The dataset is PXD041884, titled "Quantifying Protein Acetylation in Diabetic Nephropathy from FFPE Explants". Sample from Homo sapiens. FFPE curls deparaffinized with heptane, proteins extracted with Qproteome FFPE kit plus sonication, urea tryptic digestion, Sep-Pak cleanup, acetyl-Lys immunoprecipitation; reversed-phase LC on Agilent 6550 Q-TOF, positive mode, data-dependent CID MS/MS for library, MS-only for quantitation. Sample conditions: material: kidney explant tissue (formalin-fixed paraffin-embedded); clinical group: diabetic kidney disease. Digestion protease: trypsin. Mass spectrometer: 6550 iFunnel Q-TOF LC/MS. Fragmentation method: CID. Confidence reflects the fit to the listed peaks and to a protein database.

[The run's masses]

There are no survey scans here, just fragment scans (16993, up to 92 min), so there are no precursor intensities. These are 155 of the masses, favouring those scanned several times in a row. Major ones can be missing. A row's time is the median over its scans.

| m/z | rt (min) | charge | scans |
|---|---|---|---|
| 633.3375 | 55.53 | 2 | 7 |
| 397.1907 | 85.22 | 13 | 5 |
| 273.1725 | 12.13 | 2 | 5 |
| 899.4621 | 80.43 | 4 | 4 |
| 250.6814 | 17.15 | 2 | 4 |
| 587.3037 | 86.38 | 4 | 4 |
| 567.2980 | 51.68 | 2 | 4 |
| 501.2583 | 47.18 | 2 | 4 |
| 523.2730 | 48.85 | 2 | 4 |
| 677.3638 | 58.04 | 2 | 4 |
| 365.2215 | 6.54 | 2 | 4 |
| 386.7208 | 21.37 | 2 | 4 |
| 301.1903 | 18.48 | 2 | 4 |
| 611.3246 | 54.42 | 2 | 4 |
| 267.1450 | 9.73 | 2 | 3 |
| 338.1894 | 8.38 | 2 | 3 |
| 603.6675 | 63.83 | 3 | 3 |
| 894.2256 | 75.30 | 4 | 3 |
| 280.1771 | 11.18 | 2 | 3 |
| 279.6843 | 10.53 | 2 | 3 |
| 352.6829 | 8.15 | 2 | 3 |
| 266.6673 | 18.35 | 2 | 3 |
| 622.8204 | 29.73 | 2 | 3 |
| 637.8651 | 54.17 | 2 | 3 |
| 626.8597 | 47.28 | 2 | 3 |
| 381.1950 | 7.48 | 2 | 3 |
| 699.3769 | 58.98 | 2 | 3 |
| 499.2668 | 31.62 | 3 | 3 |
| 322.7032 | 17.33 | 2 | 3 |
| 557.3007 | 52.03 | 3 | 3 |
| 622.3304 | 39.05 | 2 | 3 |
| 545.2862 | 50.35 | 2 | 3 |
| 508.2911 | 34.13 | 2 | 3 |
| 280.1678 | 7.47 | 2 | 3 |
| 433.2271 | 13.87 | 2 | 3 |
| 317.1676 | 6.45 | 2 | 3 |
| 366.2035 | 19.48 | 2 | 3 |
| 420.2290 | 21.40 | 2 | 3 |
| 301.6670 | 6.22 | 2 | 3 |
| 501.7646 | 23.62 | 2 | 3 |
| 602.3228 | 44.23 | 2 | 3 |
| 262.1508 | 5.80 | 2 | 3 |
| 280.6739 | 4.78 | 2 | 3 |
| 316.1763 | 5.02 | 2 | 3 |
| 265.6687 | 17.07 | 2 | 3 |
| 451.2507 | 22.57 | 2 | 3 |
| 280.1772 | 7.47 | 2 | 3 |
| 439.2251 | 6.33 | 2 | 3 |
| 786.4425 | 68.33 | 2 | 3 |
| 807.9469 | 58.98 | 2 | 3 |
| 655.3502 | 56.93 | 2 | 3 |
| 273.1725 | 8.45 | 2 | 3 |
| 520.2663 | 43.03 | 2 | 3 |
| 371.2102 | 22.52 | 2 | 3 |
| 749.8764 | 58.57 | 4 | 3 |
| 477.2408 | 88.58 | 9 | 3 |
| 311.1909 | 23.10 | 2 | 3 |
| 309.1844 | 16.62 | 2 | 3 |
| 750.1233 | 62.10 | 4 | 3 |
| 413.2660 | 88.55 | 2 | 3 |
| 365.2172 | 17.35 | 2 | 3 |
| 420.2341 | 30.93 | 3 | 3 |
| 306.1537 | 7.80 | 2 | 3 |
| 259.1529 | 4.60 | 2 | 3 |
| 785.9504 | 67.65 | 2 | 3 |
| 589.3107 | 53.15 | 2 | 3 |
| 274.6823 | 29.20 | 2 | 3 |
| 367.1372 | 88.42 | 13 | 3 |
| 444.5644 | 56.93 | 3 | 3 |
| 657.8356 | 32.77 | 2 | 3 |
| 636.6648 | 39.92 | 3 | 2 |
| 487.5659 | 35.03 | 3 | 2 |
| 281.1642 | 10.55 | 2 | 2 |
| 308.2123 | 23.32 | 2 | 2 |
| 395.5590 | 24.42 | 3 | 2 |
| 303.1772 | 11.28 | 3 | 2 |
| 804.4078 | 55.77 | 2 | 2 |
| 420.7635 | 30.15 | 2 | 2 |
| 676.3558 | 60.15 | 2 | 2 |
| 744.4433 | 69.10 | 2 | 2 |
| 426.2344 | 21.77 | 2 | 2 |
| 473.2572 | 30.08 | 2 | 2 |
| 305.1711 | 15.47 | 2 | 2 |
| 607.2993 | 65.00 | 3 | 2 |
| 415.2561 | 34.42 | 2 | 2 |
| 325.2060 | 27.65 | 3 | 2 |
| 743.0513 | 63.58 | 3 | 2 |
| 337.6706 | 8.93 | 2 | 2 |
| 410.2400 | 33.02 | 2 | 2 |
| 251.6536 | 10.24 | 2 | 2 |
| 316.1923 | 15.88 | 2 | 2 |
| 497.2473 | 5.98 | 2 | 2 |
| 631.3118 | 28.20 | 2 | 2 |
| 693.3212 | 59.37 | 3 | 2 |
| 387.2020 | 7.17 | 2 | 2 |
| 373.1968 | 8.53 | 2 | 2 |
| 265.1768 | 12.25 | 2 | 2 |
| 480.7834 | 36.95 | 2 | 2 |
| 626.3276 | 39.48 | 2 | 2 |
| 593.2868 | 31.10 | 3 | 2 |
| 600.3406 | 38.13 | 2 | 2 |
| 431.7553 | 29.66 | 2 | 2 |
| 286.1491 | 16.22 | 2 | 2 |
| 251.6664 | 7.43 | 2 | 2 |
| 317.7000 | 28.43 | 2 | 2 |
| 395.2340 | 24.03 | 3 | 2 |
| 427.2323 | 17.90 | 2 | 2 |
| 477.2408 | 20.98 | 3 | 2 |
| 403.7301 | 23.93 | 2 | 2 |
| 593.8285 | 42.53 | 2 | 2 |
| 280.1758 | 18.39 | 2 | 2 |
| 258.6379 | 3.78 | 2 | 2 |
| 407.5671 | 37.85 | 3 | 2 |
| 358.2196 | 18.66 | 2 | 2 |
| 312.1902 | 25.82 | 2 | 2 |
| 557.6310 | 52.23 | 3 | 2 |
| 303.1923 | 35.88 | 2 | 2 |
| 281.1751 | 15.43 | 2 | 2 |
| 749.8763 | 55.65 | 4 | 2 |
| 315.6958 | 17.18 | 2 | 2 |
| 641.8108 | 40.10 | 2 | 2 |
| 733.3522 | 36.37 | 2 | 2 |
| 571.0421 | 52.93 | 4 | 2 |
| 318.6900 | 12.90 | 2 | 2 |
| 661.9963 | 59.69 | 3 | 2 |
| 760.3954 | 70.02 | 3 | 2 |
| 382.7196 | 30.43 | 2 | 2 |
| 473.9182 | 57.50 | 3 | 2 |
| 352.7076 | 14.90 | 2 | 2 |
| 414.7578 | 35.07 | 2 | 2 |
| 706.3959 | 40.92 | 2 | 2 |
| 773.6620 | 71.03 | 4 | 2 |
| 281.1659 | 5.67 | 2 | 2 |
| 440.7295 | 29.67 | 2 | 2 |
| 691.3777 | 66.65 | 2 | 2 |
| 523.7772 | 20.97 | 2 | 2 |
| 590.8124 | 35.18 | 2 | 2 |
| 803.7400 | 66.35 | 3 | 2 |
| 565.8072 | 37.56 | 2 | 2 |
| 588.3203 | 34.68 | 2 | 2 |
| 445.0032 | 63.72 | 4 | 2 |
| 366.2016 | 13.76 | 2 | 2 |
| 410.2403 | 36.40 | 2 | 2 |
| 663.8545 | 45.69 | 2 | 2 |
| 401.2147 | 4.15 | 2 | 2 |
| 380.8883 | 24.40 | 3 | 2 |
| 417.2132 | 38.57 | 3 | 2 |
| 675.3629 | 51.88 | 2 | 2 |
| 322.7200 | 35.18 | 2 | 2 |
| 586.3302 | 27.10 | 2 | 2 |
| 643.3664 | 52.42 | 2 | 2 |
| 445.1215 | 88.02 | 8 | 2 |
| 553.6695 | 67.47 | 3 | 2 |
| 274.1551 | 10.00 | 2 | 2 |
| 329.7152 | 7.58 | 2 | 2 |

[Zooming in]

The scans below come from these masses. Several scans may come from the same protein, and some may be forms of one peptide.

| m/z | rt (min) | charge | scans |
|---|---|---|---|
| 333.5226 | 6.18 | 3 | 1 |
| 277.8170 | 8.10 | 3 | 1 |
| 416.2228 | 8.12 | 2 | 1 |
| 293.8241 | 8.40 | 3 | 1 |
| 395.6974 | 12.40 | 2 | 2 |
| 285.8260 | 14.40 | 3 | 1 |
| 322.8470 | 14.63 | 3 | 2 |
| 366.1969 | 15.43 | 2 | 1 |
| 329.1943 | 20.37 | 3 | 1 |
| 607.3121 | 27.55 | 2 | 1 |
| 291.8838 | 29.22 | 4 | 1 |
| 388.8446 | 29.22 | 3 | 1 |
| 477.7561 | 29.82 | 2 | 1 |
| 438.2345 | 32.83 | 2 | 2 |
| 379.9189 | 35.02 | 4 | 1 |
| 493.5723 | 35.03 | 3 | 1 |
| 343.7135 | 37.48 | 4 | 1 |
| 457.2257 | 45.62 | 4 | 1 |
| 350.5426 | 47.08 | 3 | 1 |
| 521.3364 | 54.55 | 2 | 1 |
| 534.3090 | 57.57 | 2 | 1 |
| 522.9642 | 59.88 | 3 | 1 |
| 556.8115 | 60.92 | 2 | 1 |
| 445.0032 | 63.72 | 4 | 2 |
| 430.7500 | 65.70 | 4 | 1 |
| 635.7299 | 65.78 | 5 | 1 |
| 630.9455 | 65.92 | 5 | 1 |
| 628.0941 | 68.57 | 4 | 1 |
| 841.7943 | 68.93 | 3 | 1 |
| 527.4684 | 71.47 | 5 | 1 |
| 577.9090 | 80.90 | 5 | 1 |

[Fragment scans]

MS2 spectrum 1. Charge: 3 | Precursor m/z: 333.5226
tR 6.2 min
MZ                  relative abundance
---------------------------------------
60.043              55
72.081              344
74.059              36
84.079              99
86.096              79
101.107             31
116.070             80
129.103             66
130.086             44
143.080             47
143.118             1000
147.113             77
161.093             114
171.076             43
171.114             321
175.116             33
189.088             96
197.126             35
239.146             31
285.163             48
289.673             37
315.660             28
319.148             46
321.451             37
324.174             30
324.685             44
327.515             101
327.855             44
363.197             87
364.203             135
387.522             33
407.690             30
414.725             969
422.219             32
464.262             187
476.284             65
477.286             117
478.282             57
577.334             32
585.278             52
Ions assigned:
147.11	y1
74.06	y1 2+
161.09	y3 2+
422.22	y4
585.28	y5
364.20	y6 2+
414.73	y7 2+
464.26	y8 2+
171.11	b2
577.33	b5
129.10	y1-H2O
130.09	y1-NH3
143.12	a2
327.52	precursor-H2O 3+
171.08	int. TS-H2O
189.09	int. TS
60.04	immonium S
72.08	immonium V
84.08	immonium K-NH3
101.11	immonium K
Assignment: AVTK[+14.0157]YTSSK - high
Protein: Histone H2B type 1-D (H2BC5, P58876) (or a close relative)

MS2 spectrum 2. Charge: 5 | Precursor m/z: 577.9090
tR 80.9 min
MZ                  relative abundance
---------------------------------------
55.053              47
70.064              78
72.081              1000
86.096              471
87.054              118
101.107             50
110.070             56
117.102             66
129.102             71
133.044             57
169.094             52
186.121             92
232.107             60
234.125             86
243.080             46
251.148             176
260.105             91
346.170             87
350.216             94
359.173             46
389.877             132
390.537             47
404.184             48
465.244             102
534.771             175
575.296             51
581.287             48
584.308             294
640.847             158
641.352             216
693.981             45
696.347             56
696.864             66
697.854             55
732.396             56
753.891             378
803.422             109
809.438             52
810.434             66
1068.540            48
Ions assigned:
696.35	y6
809.44	y7
1068.54	y9
534.77	y9 2+
584.31	y10 2+
389.88	y10 3+
640.85	y11 2+
732.40	y19 3+
251.15	b2
350.22	b3
465.24	b4
346.17	b6 2+
696.86	b12 2+
753.89	b13 2+
803.42	b14 2+
129.10	y1-H2O
186.12	y2-H2O
260.11	int. VC[+57.0215]
359.17	int. VC[+57.0215]V
70.06	immonium P
72.08	immonium V
86.10	immonium L/I
87.05	immonium N
101.11	immonium K
110.07	immonium H
133.04	immonium C(cam)
641.35	y11 2+ isotope
Assignment: LHVDPEN[+0.9840]FRLLGNVLVC[+57.0215]VLAHHFGK - low or LHVDPENFRLLGN[+0.9840]VLVC[+57.0215]VLAHHFGK - very low
Protein: Hemoglobin subunit beta (HBB, P68871) (or a close relative), if the peptide is right

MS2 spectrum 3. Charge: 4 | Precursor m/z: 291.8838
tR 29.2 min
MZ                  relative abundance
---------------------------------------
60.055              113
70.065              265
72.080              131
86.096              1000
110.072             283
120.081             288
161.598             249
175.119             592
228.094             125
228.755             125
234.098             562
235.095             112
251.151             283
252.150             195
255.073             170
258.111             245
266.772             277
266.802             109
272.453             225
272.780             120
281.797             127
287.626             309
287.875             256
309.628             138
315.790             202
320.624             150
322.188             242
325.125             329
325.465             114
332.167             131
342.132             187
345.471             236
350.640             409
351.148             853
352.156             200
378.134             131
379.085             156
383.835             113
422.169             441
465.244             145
Ions assigned:
175.12	y1
322.19	y2
161.60	y2 2+
350.64	y5 2+
351.15	y8 3+
251.15	b2
465.24	b4
422.17	b7 2+
287.63	precursor-NH3 4+
70.07	immonium P
72.08	immonium V
86.10	immonium L/I
110.07	immonium H
120.08	immonium F
287.88	precursor-NH3 4+ isotope
Assignment: LHVDPENFR plus a calcium ion in place of two protons (+37.947 Da), site not determined - high
Protein: Hemoglobin subunit beta (HBB, P68871) (or a close relative)

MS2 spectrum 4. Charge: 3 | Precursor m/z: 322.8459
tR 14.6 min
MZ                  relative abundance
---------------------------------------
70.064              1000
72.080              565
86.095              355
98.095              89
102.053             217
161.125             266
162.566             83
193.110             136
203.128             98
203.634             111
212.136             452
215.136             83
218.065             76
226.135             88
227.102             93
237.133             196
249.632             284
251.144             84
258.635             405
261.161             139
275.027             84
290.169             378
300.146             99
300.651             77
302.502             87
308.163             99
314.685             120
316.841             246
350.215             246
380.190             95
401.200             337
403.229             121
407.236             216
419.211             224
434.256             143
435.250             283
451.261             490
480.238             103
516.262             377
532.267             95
Ions assigned:
161.13	y1
290.17	y2
419.21	y3
516.26	y4
258.64	y4 2+
237.13	b2
350.22	b3
451.26	b4
226.14	b4 2+
401.20	y3-H2O
249.63	y4-H2O 2+
316.84	precursor-H2O 3+
215.14	int. LT
227.10	int. PE
70.06	immonium P
72.08	immonium V
86.10	immonium L/I
102.05	immonium E
Assignment: VHLTPEEK[+14.0157] - moderate or VHLTPEE[+14.0157]K - very low
Protein: Hemoglobin subunit beta (HBB, P68871) (or a close relative)

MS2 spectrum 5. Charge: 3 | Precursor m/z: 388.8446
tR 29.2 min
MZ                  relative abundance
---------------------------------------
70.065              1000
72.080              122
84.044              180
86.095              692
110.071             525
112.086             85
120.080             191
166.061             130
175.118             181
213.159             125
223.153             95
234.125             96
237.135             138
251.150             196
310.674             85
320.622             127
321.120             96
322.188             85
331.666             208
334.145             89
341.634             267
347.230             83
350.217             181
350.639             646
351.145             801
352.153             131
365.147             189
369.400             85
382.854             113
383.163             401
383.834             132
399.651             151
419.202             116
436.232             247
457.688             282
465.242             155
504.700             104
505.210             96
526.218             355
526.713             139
The same neutral mass as scan 3, at another charge and at about the same time. A modification may sit on another residue here, which would move the fragments between the two sites. The peaks in common include scan 3's b2, y1 and y2.
Ions assigned:
175.12	y1
322.19	y2
436.23	y3
331.67	y5 2+
457.69	y7 2+
526.22	y8 2+
251.15	b2
350.22	b3
365.15	b6 2+
419.20	y3-NH3
399.65	y6-NH3 2+
223.15	a2
383.16	precursor-NH3 3+
237.14	int. HV
70.07	immonium P
72.08	immonium V
84.04	immonium E-H2O
86.10	immonium L/I
110.07	immonium H
112.09	immonium R-NH3
120.08	immonium F
Assignment: LHVDPENFR with a potassium ion in place of a proton (+37.956 Da) (unlocalised) - high
Protein: Hemoglobin subunit beta (HBB, P68871) (or a close relative)

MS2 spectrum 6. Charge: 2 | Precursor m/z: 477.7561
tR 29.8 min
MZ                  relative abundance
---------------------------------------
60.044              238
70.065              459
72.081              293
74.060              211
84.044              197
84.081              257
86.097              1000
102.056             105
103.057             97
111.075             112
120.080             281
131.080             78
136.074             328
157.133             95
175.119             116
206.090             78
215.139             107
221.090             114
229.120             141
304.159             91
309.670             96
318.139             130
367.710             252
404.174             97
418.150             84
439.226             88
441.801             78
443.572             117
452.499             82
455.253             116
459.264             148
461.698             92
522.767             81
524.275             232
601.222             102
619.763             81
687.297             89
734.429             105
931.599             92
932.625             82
Ions assigned:
175.12	y1
524.28	y4
734.43	y6
367.71	y6 2+
221.09	b2
318.14	b3
60.04	immonium S
70.07	immonium P
72.08	immonium V
86.10	immonium L/I
136.07	immonium Y
Assignment: YGPIYSVR - high
Protein: Steroid 17-alpha-hydroxylase/17,20 lyase (CYP17A1, P05093)

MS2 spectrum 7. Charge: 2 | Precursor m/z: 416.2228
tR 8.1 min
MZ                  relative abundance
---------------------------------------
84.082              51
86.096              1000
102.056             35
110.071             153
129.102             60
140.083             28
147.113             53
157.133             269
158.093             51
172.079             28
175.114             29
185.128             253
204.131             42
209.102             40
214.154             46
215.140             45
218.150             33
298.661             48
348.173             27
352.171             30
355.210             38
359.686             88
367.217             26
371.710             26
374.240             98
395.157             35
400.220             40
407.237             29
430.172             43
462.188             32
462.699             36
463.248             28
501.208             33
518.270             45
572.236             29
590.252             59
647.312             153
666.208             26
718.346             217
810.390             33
Ions assigned:
147.11	y1
218.15	y2
355.21	y3
518.27	y4
647.31	y5
718.35	y6
359.69	y6 2+
185.13	b2
129.10	y1-H2O
157.13	a2
209.10	int. HA
430.17	int. EYH
501.21	int. AEYH
84.08	immonium K-NH3
86.10	immonium L/I
102.06	immonium E
110.07	immonium H
Assignment: LAEYHAK - very high
Protein: Apolipoprotein A-I (APOA1, P02647)

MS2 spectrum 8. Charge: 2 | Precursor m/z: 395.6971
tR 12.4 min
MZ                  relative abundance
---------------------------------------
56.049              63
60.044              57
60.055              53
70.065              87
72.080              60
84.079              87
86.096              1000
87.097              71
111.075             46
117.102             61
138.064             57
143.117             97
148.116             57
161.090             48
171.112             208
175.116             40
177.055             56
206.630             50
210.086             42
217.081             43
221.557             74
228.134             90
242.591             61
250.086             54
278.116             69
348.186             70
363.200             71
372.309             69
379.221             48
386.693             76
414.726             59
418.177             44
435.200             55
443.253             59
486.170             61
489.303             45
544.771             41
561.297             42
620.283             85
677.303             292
Ions assigned:
175.12	y1
435.20	y3
620.28	y6
677.30	y7
171.11	b2
228.13	b3
418.18	y3-NH3
143.12	a2
386.69	precursor-H2O 2+
86.10	immonium L/I
Assignment: LGGAGMER - high
Protein: Heterogeneous nuclear ribonucleoprotein M (HNRNPM, P52272)

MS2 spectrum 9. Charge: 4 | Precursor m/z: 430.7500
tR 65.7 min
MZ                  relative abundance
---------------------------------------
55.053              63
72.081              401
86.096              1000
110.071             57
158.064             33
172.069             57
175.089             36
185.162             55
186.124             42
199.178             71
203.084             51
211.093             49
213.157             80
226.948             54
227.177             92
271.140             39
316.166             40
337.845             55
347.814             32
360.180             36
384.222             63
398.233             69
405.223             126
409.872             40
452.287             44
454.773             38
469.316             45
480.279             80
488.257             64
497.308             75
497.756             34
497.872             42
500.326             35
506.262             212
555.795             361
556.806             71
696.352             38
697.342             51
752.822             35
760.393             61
Ions assigned:
488.26	y4
696.35	y6
405.22	y7 2+
506.26	y9 2+
337.85	y9 3+
555.80	y10 2+
227.18	b2
398.23	b4
497.31	b5
186.12	y2-H2O
497.76	y9-NH3 2+
480.28	b5-NH3
199.18	a2
175.09	int. VC-CO
185.16	int. VL-CO
203.08	int. VC
213.16	int. VL
271.14	int. GNV
316.17	int. LVC
384.22	int. LGNV
72.08	immonium V
86.10	immonium L/I
110.07	immonium H
Assignment: LLGNVLVCVLAHHFGK - very high
Protein: Hemoglobin subunit beta (HBB, P68871) (or a close relative)

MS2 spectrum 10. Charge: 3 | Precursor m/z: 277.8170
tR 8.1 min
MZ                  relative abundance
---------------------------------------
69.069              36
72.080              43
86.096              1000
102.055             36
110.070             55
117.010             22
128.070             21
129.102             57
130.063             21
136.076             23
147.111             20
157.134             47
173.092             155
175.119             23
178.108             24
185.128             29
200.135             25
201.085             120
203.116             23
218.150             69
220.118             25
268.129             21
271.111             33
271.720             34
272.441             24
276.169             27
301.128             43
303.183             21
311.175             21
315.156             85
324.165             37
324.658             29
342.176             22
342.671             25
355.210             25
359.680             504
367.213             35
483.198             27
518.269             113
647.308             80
Same neutral mass as scan 7, in a different charge state and at about the same time. Recurring here: scan 7's b2, y1, y2, y3, y4, y5 and y6 2+.
Ions assigned:
147.11	y1
218.15	y2
355.21	y3
178.11	y3 2+
518.27	y4
647.31	y5
324.17	y5 2+
359.68	y6 2+
185.13	b2
129.10	y1-H2O
315.16	y5-H2O 2+
157.13	a2
173.09	int. AE-CO
201.09	int. AE
301.13	int. YH
86.10	immonium L/I
102.06	immonium E
110.07	immonium H
136.08	immonium Y
Assignment: LAEYHAK - very high
Protein: Apolipoprotein A-I (APOA1, P02647)

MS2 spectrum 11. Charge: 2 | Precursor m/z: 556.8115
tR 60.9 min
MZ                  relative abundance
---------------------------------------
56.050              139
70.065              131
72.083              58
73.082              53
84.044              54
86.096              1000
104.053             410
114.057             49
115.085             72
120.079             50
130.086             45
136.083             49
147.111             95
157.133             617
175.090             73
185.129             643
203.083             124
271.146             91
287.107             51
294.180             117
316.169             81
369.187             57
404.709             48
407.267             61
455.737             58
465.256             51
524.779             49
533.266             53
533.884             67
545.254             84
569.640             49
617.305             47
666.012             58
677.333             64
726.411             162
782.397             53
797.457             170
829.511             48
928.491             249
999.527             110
Ions assigned:
147.11	y1
294.18	y2
407.27	y3
726.41	y6
797.46	y7
928.49	y8
999.53	y9
185.13	b2
316.17	b3
130.09	y1-NH3
617.31	b6-H2O
157.13	a2
175.09	int. AM-CO
203.08	int. AM
86.10	immonium L/I
104.05	immonium M
120.08	immonium F
Assignment: LAMATFALFK - very high
Protein: Steroid 17-alpha-hydroxylase/17,20 lyase (CYP17A1, P05093)

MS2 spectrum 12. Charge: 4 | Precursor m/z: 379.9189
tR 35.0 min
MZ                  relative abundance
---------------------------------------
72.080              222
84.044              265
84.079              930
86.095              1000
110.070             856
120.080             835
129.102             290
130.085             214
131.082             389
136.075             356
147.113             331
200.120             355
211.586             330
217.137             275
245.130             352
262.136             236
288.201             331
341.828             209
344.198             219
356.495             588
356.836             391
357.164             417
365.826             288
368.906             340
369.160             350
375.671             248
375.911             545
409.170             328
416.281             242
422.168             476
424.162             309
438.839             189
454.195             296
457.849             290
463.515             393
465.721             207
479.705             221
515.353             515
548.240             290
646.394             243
Ions assigned: no assignments
Assignment: unassigned

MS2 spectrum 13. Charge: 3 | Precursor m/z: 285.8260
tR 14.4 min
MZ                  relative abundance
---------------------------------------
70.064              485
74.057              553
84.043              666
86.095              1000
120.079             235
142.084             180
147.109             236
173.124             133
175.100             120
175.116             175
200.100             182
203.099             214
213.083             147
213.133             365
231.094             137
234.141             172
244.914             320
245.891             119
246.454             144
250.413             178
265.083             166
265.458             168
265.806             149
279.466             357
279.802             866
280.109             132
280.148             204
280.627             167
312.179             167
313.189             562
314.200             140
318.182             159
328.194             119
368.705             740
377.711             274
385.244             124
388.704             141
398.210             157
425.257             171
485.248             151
Ions assigned:
175.12	y1
312.18	y2
425.26	y3
213.13	y3 2+
313.19	y5 2+
377.71	y6 2+
231.09	b2
368.71	y6-H2O 2+
213.08	b2-H2O
203.10	a2
280.15	precursor-NH3 3+
84.04	immonium E-H2O
86.10	immonium L/I
Assignment: TESIIHR - high
Protein: Pigment epithelium-derived factor (SERPINF1, P36955)

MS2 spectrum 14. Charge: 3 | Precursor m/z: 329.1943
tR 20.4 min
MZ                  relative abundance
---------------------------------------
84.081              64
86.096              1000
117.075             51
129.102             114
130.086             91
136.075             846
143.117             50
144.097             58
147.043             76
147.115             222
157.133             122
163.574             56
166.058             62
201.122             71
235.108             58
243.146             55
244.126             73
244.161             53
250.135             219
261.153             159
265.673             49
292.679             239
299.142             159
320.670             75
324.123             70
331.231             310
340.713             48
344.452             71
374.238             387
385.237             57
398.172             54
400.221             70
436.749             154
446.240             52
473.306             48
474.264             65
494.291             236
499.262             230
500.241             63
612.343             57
Ions assigned:
147.12	y1
261.15	y2
374.24	y3
244.16	y4 2+
436.75	y7 2+
499.26	b4
250.14	b4 2+
612.34	b5
129.10	y1-H2O
130.09	y1-NH3
243.15	y2-H2O
244.13	y2-NH3
292.68	y5-H2O 2+
84.08	immonium K-NH3
86.10	immonium L/I
Assignment: IRNDLLNK - high
Protein: Steroid 17-alpha-hydroxylase/17,20 lyase (CYP17A1, P05093)

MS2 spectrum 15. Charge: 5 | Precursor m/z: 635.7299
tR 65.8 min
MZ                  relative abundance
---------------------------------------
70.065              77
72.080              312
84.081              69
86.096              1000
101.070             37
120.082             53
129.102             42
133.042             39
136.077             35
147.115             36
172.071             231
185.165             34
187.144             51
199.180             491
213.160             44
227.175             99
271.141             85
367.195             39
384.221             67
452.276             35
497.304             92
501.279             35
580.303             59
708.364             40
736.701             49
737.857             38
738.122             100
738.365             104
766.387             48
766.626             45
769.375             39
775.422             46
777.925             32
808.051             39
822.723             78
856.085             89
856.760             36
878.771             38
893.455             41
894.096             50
Ions assigned:
147.12	y1
580.30	y5
708.36	y6
501.28	y9 2+
769.38	y20 3+
822.72	y21 3+
893.46	y23 3+
227.18	b2
497.30	b5
129.10	y1-H2O
199.18	a2
172.07	int. GN
185.17	int. VL-CO
213.16	int. VL
271.14	int. GNV
384.22	int. LGNV
70.07	immonium P
72.08	immonium V
84.08	immonium K-NH3
86.10	immonium L/I
101.07	immonium Q
120.08	immonium F
133.04	immonium C(cam)
136.08	immonium Y
Assignment: LLGNVLVC[+57.0215]VLAHHFGKEFTPPVQAAYQK + a calcium ion in place of two protons (+37.947 Da) (site open) - low
Protein: Hemoglobin subunit beta (HBB, P68871) (or a close relative), if the peptide is right

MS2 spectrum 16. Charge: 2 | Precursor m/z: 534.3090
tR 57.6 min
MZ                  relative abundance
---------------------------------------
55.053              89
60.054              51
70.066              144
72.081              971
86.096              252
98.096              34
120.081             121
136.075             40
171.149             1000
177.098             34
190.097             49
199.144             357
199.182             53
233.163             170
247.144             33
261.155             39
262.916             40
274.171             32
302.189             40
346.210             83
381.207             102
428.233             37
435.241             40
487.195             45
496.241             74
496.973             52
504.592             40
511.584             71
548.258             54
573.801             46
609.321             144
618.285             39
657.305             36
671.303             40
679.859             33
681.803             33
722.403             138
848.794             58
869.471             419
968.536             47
Ions assigned:
381.21	y3
496.24	y4
609.32	y5
722.40	y6
869.47	y7
435.24	y7 2+
968.54	y8
199.14	b2
346.21	b3
171.15	a2
247.14	int. VF
72.08	immonium V
86.10	immonium L/I
120.08	immonium F
Assignment: VVFLIDSFK - very high
Protein: Steroid 17-alpha-hydroxylase/17,20 lyase (CYP17A1, P05093)

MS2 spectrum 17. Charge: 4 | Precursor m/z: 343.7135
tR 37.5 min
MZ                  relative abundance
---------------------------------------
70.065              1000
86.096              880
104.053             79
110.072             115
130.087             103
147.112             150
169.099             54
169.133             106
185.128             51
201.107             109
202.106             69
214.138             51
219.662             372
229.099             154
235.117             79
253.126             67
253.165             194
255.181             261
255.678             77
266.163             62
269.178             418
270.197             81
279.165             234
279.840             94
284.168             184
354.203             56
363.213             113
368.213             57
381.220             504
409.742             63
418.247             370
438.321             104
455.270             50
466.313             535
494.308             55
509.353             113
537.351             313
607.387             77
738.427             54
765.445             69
Ions assigned:
147.11	y1
284.17	y2
381.22	y3
494.31	y4
607.39	y5
738.43	y6
418.25	y7 2+
279.17	y7 3+
368.21	y10 3+
270.20	b2
466.31	b4
537.35	b5
269.18	b5 2+
765.45	b7
130.09	y1-NH3
363.21	y3-H2O
253.17	b2-NH3
438.32	a4
509.35	a5
201.11	int. PM-CO
229.10	int. PM
235.12	int. PH
455.27	int. PMLI
70.07	immonium P
86.10	immonium L/I
104.05	immonium M
110.07	immonium H
Assignment: LRPVAPMLIPHK - very high
Protein: Steroid 17-alpha-hydroxylase/17,20 lyase (CYP17A1, P05093)

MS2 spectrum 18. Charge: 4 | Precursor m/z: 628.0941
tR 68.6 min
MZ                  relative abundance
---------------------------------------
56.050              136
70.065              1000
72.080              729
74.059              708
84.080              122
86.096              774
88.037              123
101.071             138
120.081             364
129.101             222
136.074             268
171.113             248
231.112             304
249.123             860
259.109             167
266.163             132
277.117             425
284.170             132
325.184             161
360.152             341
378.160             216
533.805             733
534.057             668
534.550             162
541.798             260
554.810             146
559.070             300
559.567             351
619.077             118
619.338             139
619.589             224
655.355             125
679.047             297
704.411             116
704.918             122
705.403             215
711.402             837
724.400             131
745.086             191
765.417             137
Ions assigned:
74.06	y1 2+
284.17	y2
724.40	y7
679.05	y20 3+
711.40	y21 3+
745.09	y22 3+
277.12	b2
378.16	b3
129.10	y1-H2O
259.11	b2-H2O
360.15	b3-H2O
249.12	a2
171.11	int. VA
325.18	int. PVQ
70.07	immonium P
72.08	immonium V
84.08	immonium K-NH3
86.10	immonium L/I
101.07	immonium Q
120.08	immonium F
136.07	immonium Y
Assignment: EFTPPVQAAYQKVVAGVANALAHK - high
Protein: Hemoglobin subunit beta (HBB, P68871) (or a close relative)

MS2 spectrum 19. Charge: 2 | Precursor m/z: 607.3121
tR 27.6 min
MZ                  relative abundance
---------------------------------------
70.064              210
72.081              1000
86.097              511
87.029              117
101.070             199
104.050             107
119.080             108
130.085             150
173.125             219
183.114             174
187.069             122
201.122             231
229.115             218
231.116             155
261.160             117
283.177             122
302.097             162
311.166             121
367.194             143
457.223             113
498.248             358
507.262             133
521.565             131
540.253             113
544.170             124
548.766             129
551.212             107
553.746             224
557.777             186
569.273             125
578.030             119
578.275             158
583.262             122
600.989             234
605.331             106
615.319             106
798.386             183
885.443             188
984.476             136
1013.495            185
Ions assigned:
367.19	y3
885.44	y8
1013.50	y9
557.78	y10 2+
201.12	b2
130.09	y1-NH3
498.25	y9-H2O 2+
548.77	y10-H2O 2+
183.11	b2-H2O
311.17	b3-H2O
173.13	a2
72.08	immonium V
101.07	immonium Q
Assignment: VTQSNFAVGYK - moderate
Protein: Non-selective voltage-gated ion channel VDAC1 (VDAC1, P21796), if the peptide is right

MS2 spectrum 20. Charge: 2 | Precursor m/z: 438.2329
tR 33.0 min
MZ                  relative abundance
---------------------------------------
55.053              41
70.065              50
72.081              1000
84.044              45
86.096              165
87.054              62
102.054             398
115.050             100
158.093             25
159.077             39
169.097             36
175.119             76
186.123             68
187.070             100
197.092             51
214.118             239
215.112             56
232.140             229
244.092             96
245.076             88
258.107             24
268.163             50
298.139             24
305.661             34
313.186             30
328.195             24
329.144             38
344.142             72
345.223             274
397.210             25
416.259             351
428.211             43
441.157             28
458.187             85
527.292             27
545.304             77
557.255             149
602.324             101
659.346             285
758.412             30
Ions assigned:
175.12	y1
232.14	y2
345.22	y3
186.12	b2
158.09	y1-NH3
215.11	y2-NH3
328.20	y3-NH3
169.10	b2-NH3
298.14	b3-NH3
84.04	immonium E-H2O
86.10	immonium L/I
102.05	immonium E
Assignment: KGETDIGR - high
Protein: Nuclear factor of activated T-cells, cytoplasmic 1 (NFATC1, O95644) (or a close relative)
Probably mixed in: VNVDEVGGEALGR/3 at m/z 438.89, with b2 214.12, b3 313.19, y4 416.26, b4 428.21, y5 545.30, b5 557.26, y6 602.32, y7 659.35, y8 758.41

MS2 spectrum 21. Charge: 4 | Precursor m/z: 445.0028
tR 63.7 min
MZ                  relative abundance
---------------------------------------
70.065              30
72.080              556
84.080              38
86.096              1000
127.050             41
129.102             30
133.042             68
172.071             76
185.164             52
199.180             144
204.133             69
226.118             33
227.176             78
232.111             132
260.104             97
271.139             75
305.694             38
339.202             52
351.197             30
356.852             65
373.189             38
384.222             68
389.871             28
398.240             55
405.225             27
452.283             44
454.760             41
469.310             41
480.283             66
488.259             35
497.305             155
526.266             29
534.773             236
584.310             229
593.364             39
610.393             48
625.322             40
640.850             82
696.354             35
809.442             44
Compared with scan 9, the neutral mass is about 57.01 Da heavier. Recurring here: that scan's b2, b4, b5, y4, y6 and y7 2+. Moved by the same mass, divided by the ion's charge: scan 9's y9 2+ to 534.77, y9 3+ to 356.85, y10 2+ to 584.31.
Ions assigned:
204.13	y2
351.20	y3
488.26	y4
625.32	y5
696.35	y6
809.44	y7
405.23	y7 2+
454.76	y8 2+
534.77	y9 2+
356.85	y9 3+
584.31	y10 2+
389.87	y10 3+
640.85	y11 2+
227.18	b2
398.24	b4
497.31	b5
610.39	b6
129.10	y1-H2O
526.27	y9-NH3 2+
480.28	b5-NH3
593.36	b6-NH3
199.18	a2
469.31	a5
172.07	int. GN
232.11	int. VC[+57.0215]-CO
260.10	int. VC[+57.0215]
271.14	int. GNV
373.19	int. LVC[+57.0215]
384.22	int. LGNV
72.08	immonium V
84.08	immonium K-NH3
86.10	immonium L/I
133.04	immonium C(cam)
Assignment: LLGNVLVC[+57.0215]VLAHHFGK - very high
Protein: Hemoglobin subunit beta (HBB, P68871) (or a close relative)

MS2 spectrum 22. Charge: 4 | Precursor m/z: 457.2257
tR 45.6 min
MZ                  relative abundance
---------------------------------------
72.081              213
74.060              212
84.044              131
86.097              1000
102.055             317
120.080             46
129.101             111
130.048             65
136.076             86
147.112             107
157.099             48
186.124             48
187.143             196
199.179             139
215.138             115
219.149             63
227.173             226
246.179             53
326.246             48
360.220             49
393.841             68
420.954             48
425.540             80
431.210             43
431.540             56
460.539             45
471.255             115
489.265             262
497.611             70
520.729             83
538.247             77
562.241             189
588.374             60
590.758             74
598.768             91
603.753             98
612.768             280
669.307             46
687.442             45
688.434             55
Ions assigned:
147.11	y1
74.06	y1 2+
246.18	y2
360.22	y3
489.27	y4
520.73	y9 2+
215.14	b2
129.10	y1-H2O
471.26	y4-H2O
187.14	a2
72.08	immonium V
84.04	immonium E-H2O
86.10	immonium L/I
102.06	immonium E
Assignment: TITLEVEPSDTIENVK with a potassium ion in place of a proton (+37.956 Da) (unlocalised) - low
Protein: Ubiquitin-ribosomal protein eL40 fusion protein (UBA52, P62987) (or a close relative), if the peptide is right

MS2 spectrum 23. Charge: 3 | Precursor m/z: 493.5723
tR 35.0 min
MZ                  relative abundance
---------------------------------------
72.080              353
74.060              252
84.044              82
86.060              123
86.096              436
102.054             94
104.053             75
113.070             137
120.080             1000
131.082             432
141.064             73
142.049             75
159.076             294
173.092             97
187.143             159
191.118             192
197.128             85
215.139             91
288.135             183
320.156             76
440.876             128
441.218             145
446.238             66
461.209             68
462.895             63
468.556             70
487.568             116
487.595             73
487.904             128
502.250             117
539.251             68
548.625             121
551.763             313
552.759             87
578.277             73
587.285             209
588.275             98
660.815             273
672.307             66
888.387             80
Ions assigned:
74.06	y1 2+
672.31	y5
888.39	y7
551.76	y9 2+
587.29	y10 2+
660.82	y11 2+
440.88	y11 3+
159.08	b2
578.28	y10-H2O 2+
141.06	b2-H2O
288.14	b3-H2O
131.08	a2
487.57	precursor-H2O 3+
173.09	int. AT
187.14	int. TL-CO
197.13	int. TL-H2O
215.14	int. TL
84.04	immonium E-H2O
86.10	immonium L/I
102.05	immonium E
120.08	immonium F
487.90	precursor-H2O 3+ isotope
Assignment: GTFATLSELHC[+57.0215]DK - very high
Protein: Hemoglobin subunit beta (HBB, P68871) (or a close relative)

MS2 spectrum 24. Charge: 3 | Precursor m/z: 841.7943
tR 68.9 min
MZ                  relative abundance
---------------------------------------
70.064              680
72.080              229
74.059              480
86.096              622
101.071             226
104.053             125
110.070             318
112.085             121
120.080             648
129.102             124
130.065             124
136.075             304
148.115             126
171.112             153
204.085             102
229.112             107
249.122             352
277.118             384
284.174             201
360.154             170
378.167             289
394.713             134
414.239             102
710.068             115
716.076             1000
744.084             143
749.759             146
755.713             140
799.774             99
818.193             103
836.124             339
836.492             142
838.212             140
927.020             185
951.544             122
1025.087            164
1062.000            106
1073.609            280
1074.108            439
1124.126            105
Ions assigned:
74.06	y1 2+
284.17	y2
951.54	y10
927.02	y18 2+
1025.09	y20 2+
1073.61	y21 2+
716.08	y21 3+
1124.13	y22 2+
749.76	y22 3+
277.12	b2
378.17	b3
129.10	y1-H2O
360.15	b3-H2O
249.12	a2
836.12	precursor-NH3 3+
171.11	int. VA
70.06	immonium P
72.08	immonium V
86.10	immonium L/I
101.07	immonium Q
110.07	immonium H
120.08	immonium F
136.08	immonium Y
1074.11	y21 2+ isotope
Assignment: EFTPPVQAAYQK[+14.0157]VVAGVANALAHK - very low
Protein: Hemoglobin subunit beta (HBB, P68871) (or a close relative), if the peptide is right

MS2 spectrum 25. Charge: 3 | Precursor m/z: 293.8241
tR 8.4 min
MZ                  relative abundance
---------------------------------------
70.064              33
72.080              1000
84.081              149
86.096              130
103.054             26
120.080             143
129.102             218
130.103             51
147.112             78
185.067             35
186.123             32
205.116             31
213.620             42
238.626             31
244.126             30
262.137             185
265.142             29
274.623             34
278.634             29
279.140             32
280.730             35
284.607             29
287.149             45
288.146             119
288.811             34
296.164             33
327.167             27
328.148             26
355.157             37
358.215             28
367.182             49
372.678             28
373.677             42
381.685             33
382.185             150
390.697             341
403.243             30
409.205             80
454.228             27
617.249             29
Ions assigned:
147.11	y1
262.14	y2
409.21	y3
390.70	y6 2+
367.18	b6 2+
129.10	y1-H2O
244.13	y2-H2O
382.19	y6-NH3 2+
454.23	b4-NH3
288.15	precursor-NH3 3+
72.08	immonium V
84.08	immonium K-NH3
120.08	immonium F
Assignment: VKENFDK - high
Protein: Retinol-binding protein 4 (RBP4, P02753) (or a close relative)

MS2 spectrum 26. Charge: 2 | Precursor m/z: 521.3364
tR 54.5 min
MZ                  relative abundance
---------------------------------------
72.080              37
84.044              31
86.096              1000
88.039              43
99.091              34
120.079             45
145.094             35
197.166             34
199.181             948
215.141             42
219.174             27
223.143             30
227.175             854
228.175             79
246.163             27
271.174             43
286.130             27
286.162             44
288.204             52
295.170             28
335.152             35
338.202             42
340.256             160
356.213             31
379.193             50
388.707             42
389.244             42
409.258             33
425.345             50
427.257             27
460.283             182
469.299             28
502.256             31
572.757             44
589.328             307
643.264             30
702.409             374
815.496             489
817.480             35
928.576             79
Ions assigned:
288.20	y2
389.24	y3
460.28	y4
589.33	y5
295.17	y5 2+
702.41	y6
815.50	y7
928.58	y8
227.18	b2
340.26	b3
271.17	y2-NH3
286.16	y5-H2O 2+
199.18	a2
469.30	int. LLLE
84.04	immonium E-H2O
86.10	immonium L/I
Assignment: LLLLEATIR - very high
Protein: Steroid 17-alpha-hydroxylase/17,20 lyase (CYP17A1, P05093)

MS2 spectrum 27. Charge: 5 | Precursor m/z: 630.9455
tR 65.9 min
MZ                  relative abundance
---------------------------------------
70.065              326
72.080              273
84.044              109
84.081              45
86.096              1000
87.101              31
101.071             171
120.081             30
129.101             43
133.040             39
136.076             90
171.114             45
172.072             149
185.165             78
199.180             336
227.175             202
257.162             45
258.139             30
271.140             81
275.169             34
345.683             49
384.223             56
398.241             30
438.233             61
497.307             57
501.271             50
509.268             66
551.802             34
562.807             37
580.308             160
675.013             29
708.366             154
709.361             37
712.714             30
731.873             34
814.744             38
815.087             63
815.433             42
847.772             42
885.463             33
Ions assigned:
275.17	y2
438.23	y3
509.27	y4
580.31	y5
708.37	y6
501.27	y9 2+
551.80	y10 2+
814.74	y21 3+
847.77	y22 3+
885.46	y23 3+
227.18	b2
398.24	b4
497.31	b5
129.10	y1-H2O
257.16	y2-H2O
199.18	a2
171.11	int. LG
172.07	int. GN
271.14	int. GNV
384.22	int. LGNV
70.07	immonium P
72.08	immonium V
84.04	immonium E-H2O
84.08	immonium K-NH3
86.10	immonium L/I
101.07	immonium Q
120.08	immonium F
136.08	immonium Y
87.10	immonium L/I isotope
Assignment: LLGNVLVC[+57.0215]VLAHHFGK[+14.0157]EFTPPVQAAYQK - very low or LLGNVLVC[+57.0215]VLAHHFGKE[+14.0157]FTPPVQAAYQK - very low
Protein: Hemoglobin subunit beta (HBB, P68871) (or a close relative), if the peptide is right

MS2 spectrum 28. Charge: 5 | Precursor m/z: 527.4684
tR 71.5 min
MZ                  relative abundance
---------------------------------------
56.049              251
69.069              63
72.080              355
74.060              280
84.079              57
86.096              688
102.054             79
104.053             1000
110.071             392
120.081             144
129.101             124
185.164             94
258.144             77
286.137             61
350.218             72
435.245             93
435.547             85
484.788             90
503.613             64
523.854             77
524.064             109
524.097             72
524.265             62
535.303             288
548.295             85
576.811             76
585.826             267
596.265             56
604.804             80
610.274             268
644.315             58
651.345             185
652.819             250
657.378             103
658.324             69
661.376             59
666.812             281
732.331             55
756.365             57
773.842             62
Ions assigned:
74.06	y1 2+
548.30	y5
661.38	y6
435.25	y8 2+
484.79	y9 2+
535.30	y10 2+
585.83	y11 2+
651.35	y12 2+
350.22	b3
610.27	b11 2+
666.81	b12 2+
732.33	b13 2+
658.32	b18 3+
129.10	y1-H2O
258.14	y2-NH3
185.16	a2
524.06	precursor-NH3 5+
72.08	immonium V
84.08	immonium K-NH3
86.10	immonium L/I
104.05	immonium M
110.07	immonium H
120.08	immonium F
524.27	precursor-NH3 5+ isotope
Assignment: VIHDNFGIVEGLMTTVHAITATQK + a potassium ion in place of a proton (+37.956 Da) (site open) - low
Protein: Glyceraldehyde-3-phosphate dehydrogenase (GAPDH, P04406), if the peptide is right

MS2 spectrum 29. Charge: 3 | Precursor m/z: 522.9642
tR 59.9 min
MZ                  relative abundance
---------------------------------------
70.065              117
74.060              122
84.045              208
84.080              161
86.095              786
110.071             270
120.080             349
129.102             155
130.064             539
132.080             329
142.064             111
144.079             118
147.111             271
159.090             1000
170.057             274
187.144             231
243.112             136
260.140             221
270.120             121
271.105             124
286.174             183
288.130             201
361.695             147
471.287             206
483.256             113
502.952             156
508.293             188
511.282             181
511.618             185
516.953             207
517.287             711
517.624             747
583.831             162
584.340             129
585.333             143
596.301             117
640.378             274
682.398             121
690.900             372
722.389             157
Ions assigned:
147.11	y1
74.06	y1 2+
471.29	y4
585.33	y5
722.39	y6
361.70	y6 2+
583.83	y10 2+
640.38	y11 2+
690.90	y12 2+
288.13	b2
129.10	y1-H2O
682.40	y12-NH3 2+
270.12	b2-H2O
260.14	a2
516.95	precursor-H2O 3+
517.29	precursor-NH3 3+
286.17	int. TLA
70.07	immonium P
84.05	immonium Q-NH3
84.08	immonium K-NH3
86.10	immonium L/I
110.07	immonium H
120.08	immonium F
159.09	immonium W
517.62	precursor-NH3 3+ isotope
Assignment: WTLAFLLHNPQVK - very high
Protein: Steroid 17-alpha-hydroxylase/17,20 lyase (CYP17A1, P05093)

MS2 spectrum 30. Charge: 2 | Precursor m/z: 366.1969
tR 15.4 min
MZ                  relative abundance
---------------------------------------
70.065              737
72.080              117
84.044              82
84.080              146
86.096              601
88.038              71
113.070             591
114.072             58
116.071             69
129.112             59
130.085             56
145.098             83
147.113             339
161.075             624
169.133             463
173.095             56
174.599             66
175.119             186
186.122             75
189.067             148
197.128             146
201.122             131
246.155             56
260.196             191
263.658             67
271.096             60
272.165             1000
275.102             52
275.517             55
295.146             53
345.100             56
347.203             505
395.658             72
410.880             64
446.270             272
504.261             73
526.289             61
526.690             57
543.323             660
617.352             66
Ions assigned:
175.12	y1
246.16	y2
347.20	y3
446.27	y4
543.32	y5
272.17	y5 2+
189.07	b2
161.08	a2
169.13	int. PV-CO
197.13	int. PV
201.12	int. VT
70.07	immonium P
72.08	immonium V
129.11	immonium R
Assignment: GMPVTAR - moderate
Protein: Peroxiredoxin-6 (PRDX6, P30041), if the peptide is right

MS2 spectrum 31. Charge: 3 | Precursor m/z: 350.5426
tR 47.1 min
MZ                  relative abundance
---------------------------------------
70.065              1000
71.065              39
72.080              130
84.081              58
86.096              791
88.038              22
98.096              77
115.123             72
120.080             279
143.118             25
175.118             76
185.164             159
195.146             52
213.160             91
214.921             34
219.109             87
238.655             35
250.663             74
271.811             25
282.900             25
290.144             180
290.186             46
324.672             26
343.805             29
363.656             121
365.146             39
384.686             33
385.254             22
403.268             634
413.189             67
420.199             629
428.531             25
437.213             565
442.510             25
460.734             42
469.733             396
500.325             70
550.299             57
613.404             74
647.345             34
Ions assigned:
175.12	y1
290.14	y2
437.21	y3
219.11	y3 2+
550.30	y4
647.35	y5
290.19	b2
403.27	b3
500.33	b4
250.66	b4 2+
613.40	b5
385.25	b3-H2O
115.12	a1
70.07	immonium P
86.10	immonium L/I
88.04	immonium D
120.08	immonium F
Assignment: K[+14.0157]FLPLFDR - high
Protein: 10 kDa heat shock protein, mitochondrial (HSPE1, P61604)

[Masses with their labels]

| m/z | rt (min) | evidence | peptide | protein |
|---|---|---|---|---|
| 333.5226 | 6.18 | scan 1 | AVTK[+14.0157]YTSSK | H2BC5 (or a close relative) |
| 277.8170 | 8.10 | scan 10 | LAEYHAK | APOA1 |
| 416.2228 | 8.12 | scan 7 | LAEYHAK | APOA1 |
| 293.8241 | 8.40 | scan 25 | VKENFDK | RBP4 (or a close relative) |
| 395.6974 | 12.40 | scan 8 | LGGAGMER | HNRNPM |
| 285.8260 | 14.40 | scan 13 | TESIIHR | SERPINF1 |
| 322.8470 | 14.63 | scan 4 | VHLTPEEK[+14.0157] (site uncertain) | HBB (or a close relative) |
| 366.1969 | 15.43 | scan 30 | GMPVTAR (uncertain) | PRDX6, if the peptide is right |
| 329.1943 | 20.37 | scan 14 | IRNDLLNK | CYP17A1 |
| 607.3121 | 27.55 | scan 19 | VTQSNFAVGYK (uncertain) | VDAC1, if the peptide is right |
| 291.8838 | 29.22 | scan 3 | LHVDPENFR plus a calcium ion in place of two protons (+37.947 Da), site not determined | HBB (or a close relative) |
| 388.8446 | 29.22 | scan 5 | LHVDPENFR with a potassium ion in place of a proton (+37.956 Da) (unlocalised) | HBB (or a close relative) |
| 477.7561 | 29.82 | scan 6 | YGPIYSVR | CYP17A1 |
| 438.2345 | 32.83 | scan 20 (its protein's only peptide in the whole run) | KGETDIGR | NFATC1 (or a close relative) (rests on one peptide) |
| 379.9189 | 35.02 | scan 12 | unknown | - |
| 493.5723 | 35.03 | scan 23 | GTFATLSELHC[+57.0215]DK | HBB (or a close relative) |
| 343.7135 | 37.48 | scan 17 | LRPVAPMLIPHK | CYP17A1 |
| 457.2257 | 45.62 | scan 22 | TITLEVEPSDTIENVK plus a potassium ion in place of a proton (+37.956 Da), site not determined (only a guess) | UBA52 (or a close relative), if the peptide is right |
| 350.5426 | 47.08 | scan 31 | K[+14.0157]FLPLFDR | HSPE1 |
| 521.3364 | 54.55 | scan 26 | LLLLEATIR | CYP17A1 |
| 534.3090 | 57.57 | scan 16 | VVFLIDSFK | CYP17A1 |
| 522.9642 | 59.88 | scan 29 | WTLAFLLHNPQVK | CYP17A1 |
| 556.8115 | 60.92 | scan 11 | LAMATFALFK | CYP17A1 |
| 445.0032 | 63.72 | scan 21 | LLGNVLVC[+57.0215]VLAHHFGK | HBB (or a close relative) |
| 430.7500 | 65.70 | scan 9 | LLGNVLVCVLAHHFGK | HBB (or a close relative) |
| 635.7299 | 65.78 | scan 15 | LLGNVLVC[+57.0215]VLAHHFGKEFTPPVQAAYQK and a calcium ion in place of two protons (+37.947 Da), position not fixed by the fragments (only a guess) | HBB (or a close relative), if the peptide is right |
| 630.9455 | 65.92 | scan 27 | LLGNVLVC[+57.0215]VLAHHFGK[+14.0157]EFTPPVQAAYQK (only a guess) | HBB (or a close relative), if the peptide is right |
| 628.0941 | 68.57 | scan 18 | EFTPPVQAAYQKVVAGVANALAHK | HBB (or a close relative) |
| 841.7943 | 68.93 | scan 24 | EFTPPVQAAYQK[+14.0157]VVAGVANALAHK (only a guess) | HBB (or a close relative), if the peptide is right |
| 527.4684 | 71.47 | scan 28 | VIHDNFGIVEGLMTTVHAITATQK + a potassium ion in place of a proton (+37.956 Da) (site open) (only a guess) | GAPDH, if the peptide is right |
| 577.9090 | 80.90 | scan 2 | LHVDPEN[+0.9840]FRLLGNVLVC[+57.0215]VLAHHFGK (uncertain) | HBB (or a close relative), if the peptide is right |

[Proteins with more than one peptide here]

- Scans 3, 4, 5, 9, 18, 21 and 23: 5 peptides of Hemoglobin subunit beta (HBB, P68871). These scans cover residues 2-9 and 84-145 of its 147 residues. 2 of the peptides could also come from a close relative. Scans 2, 15, 24 and 27 may belong here too.
- Scans 6, 11, 14, 16, 17, 26 and 29: 7 peptides of Steroid 17-alpha-hydroxylase/17,20 lyase (CYP17A1, P05093). These scans cover residues 60-67, 127-136, 238-245, 313-325, 350-358, 363-374 and 482-490 of its 508 residues.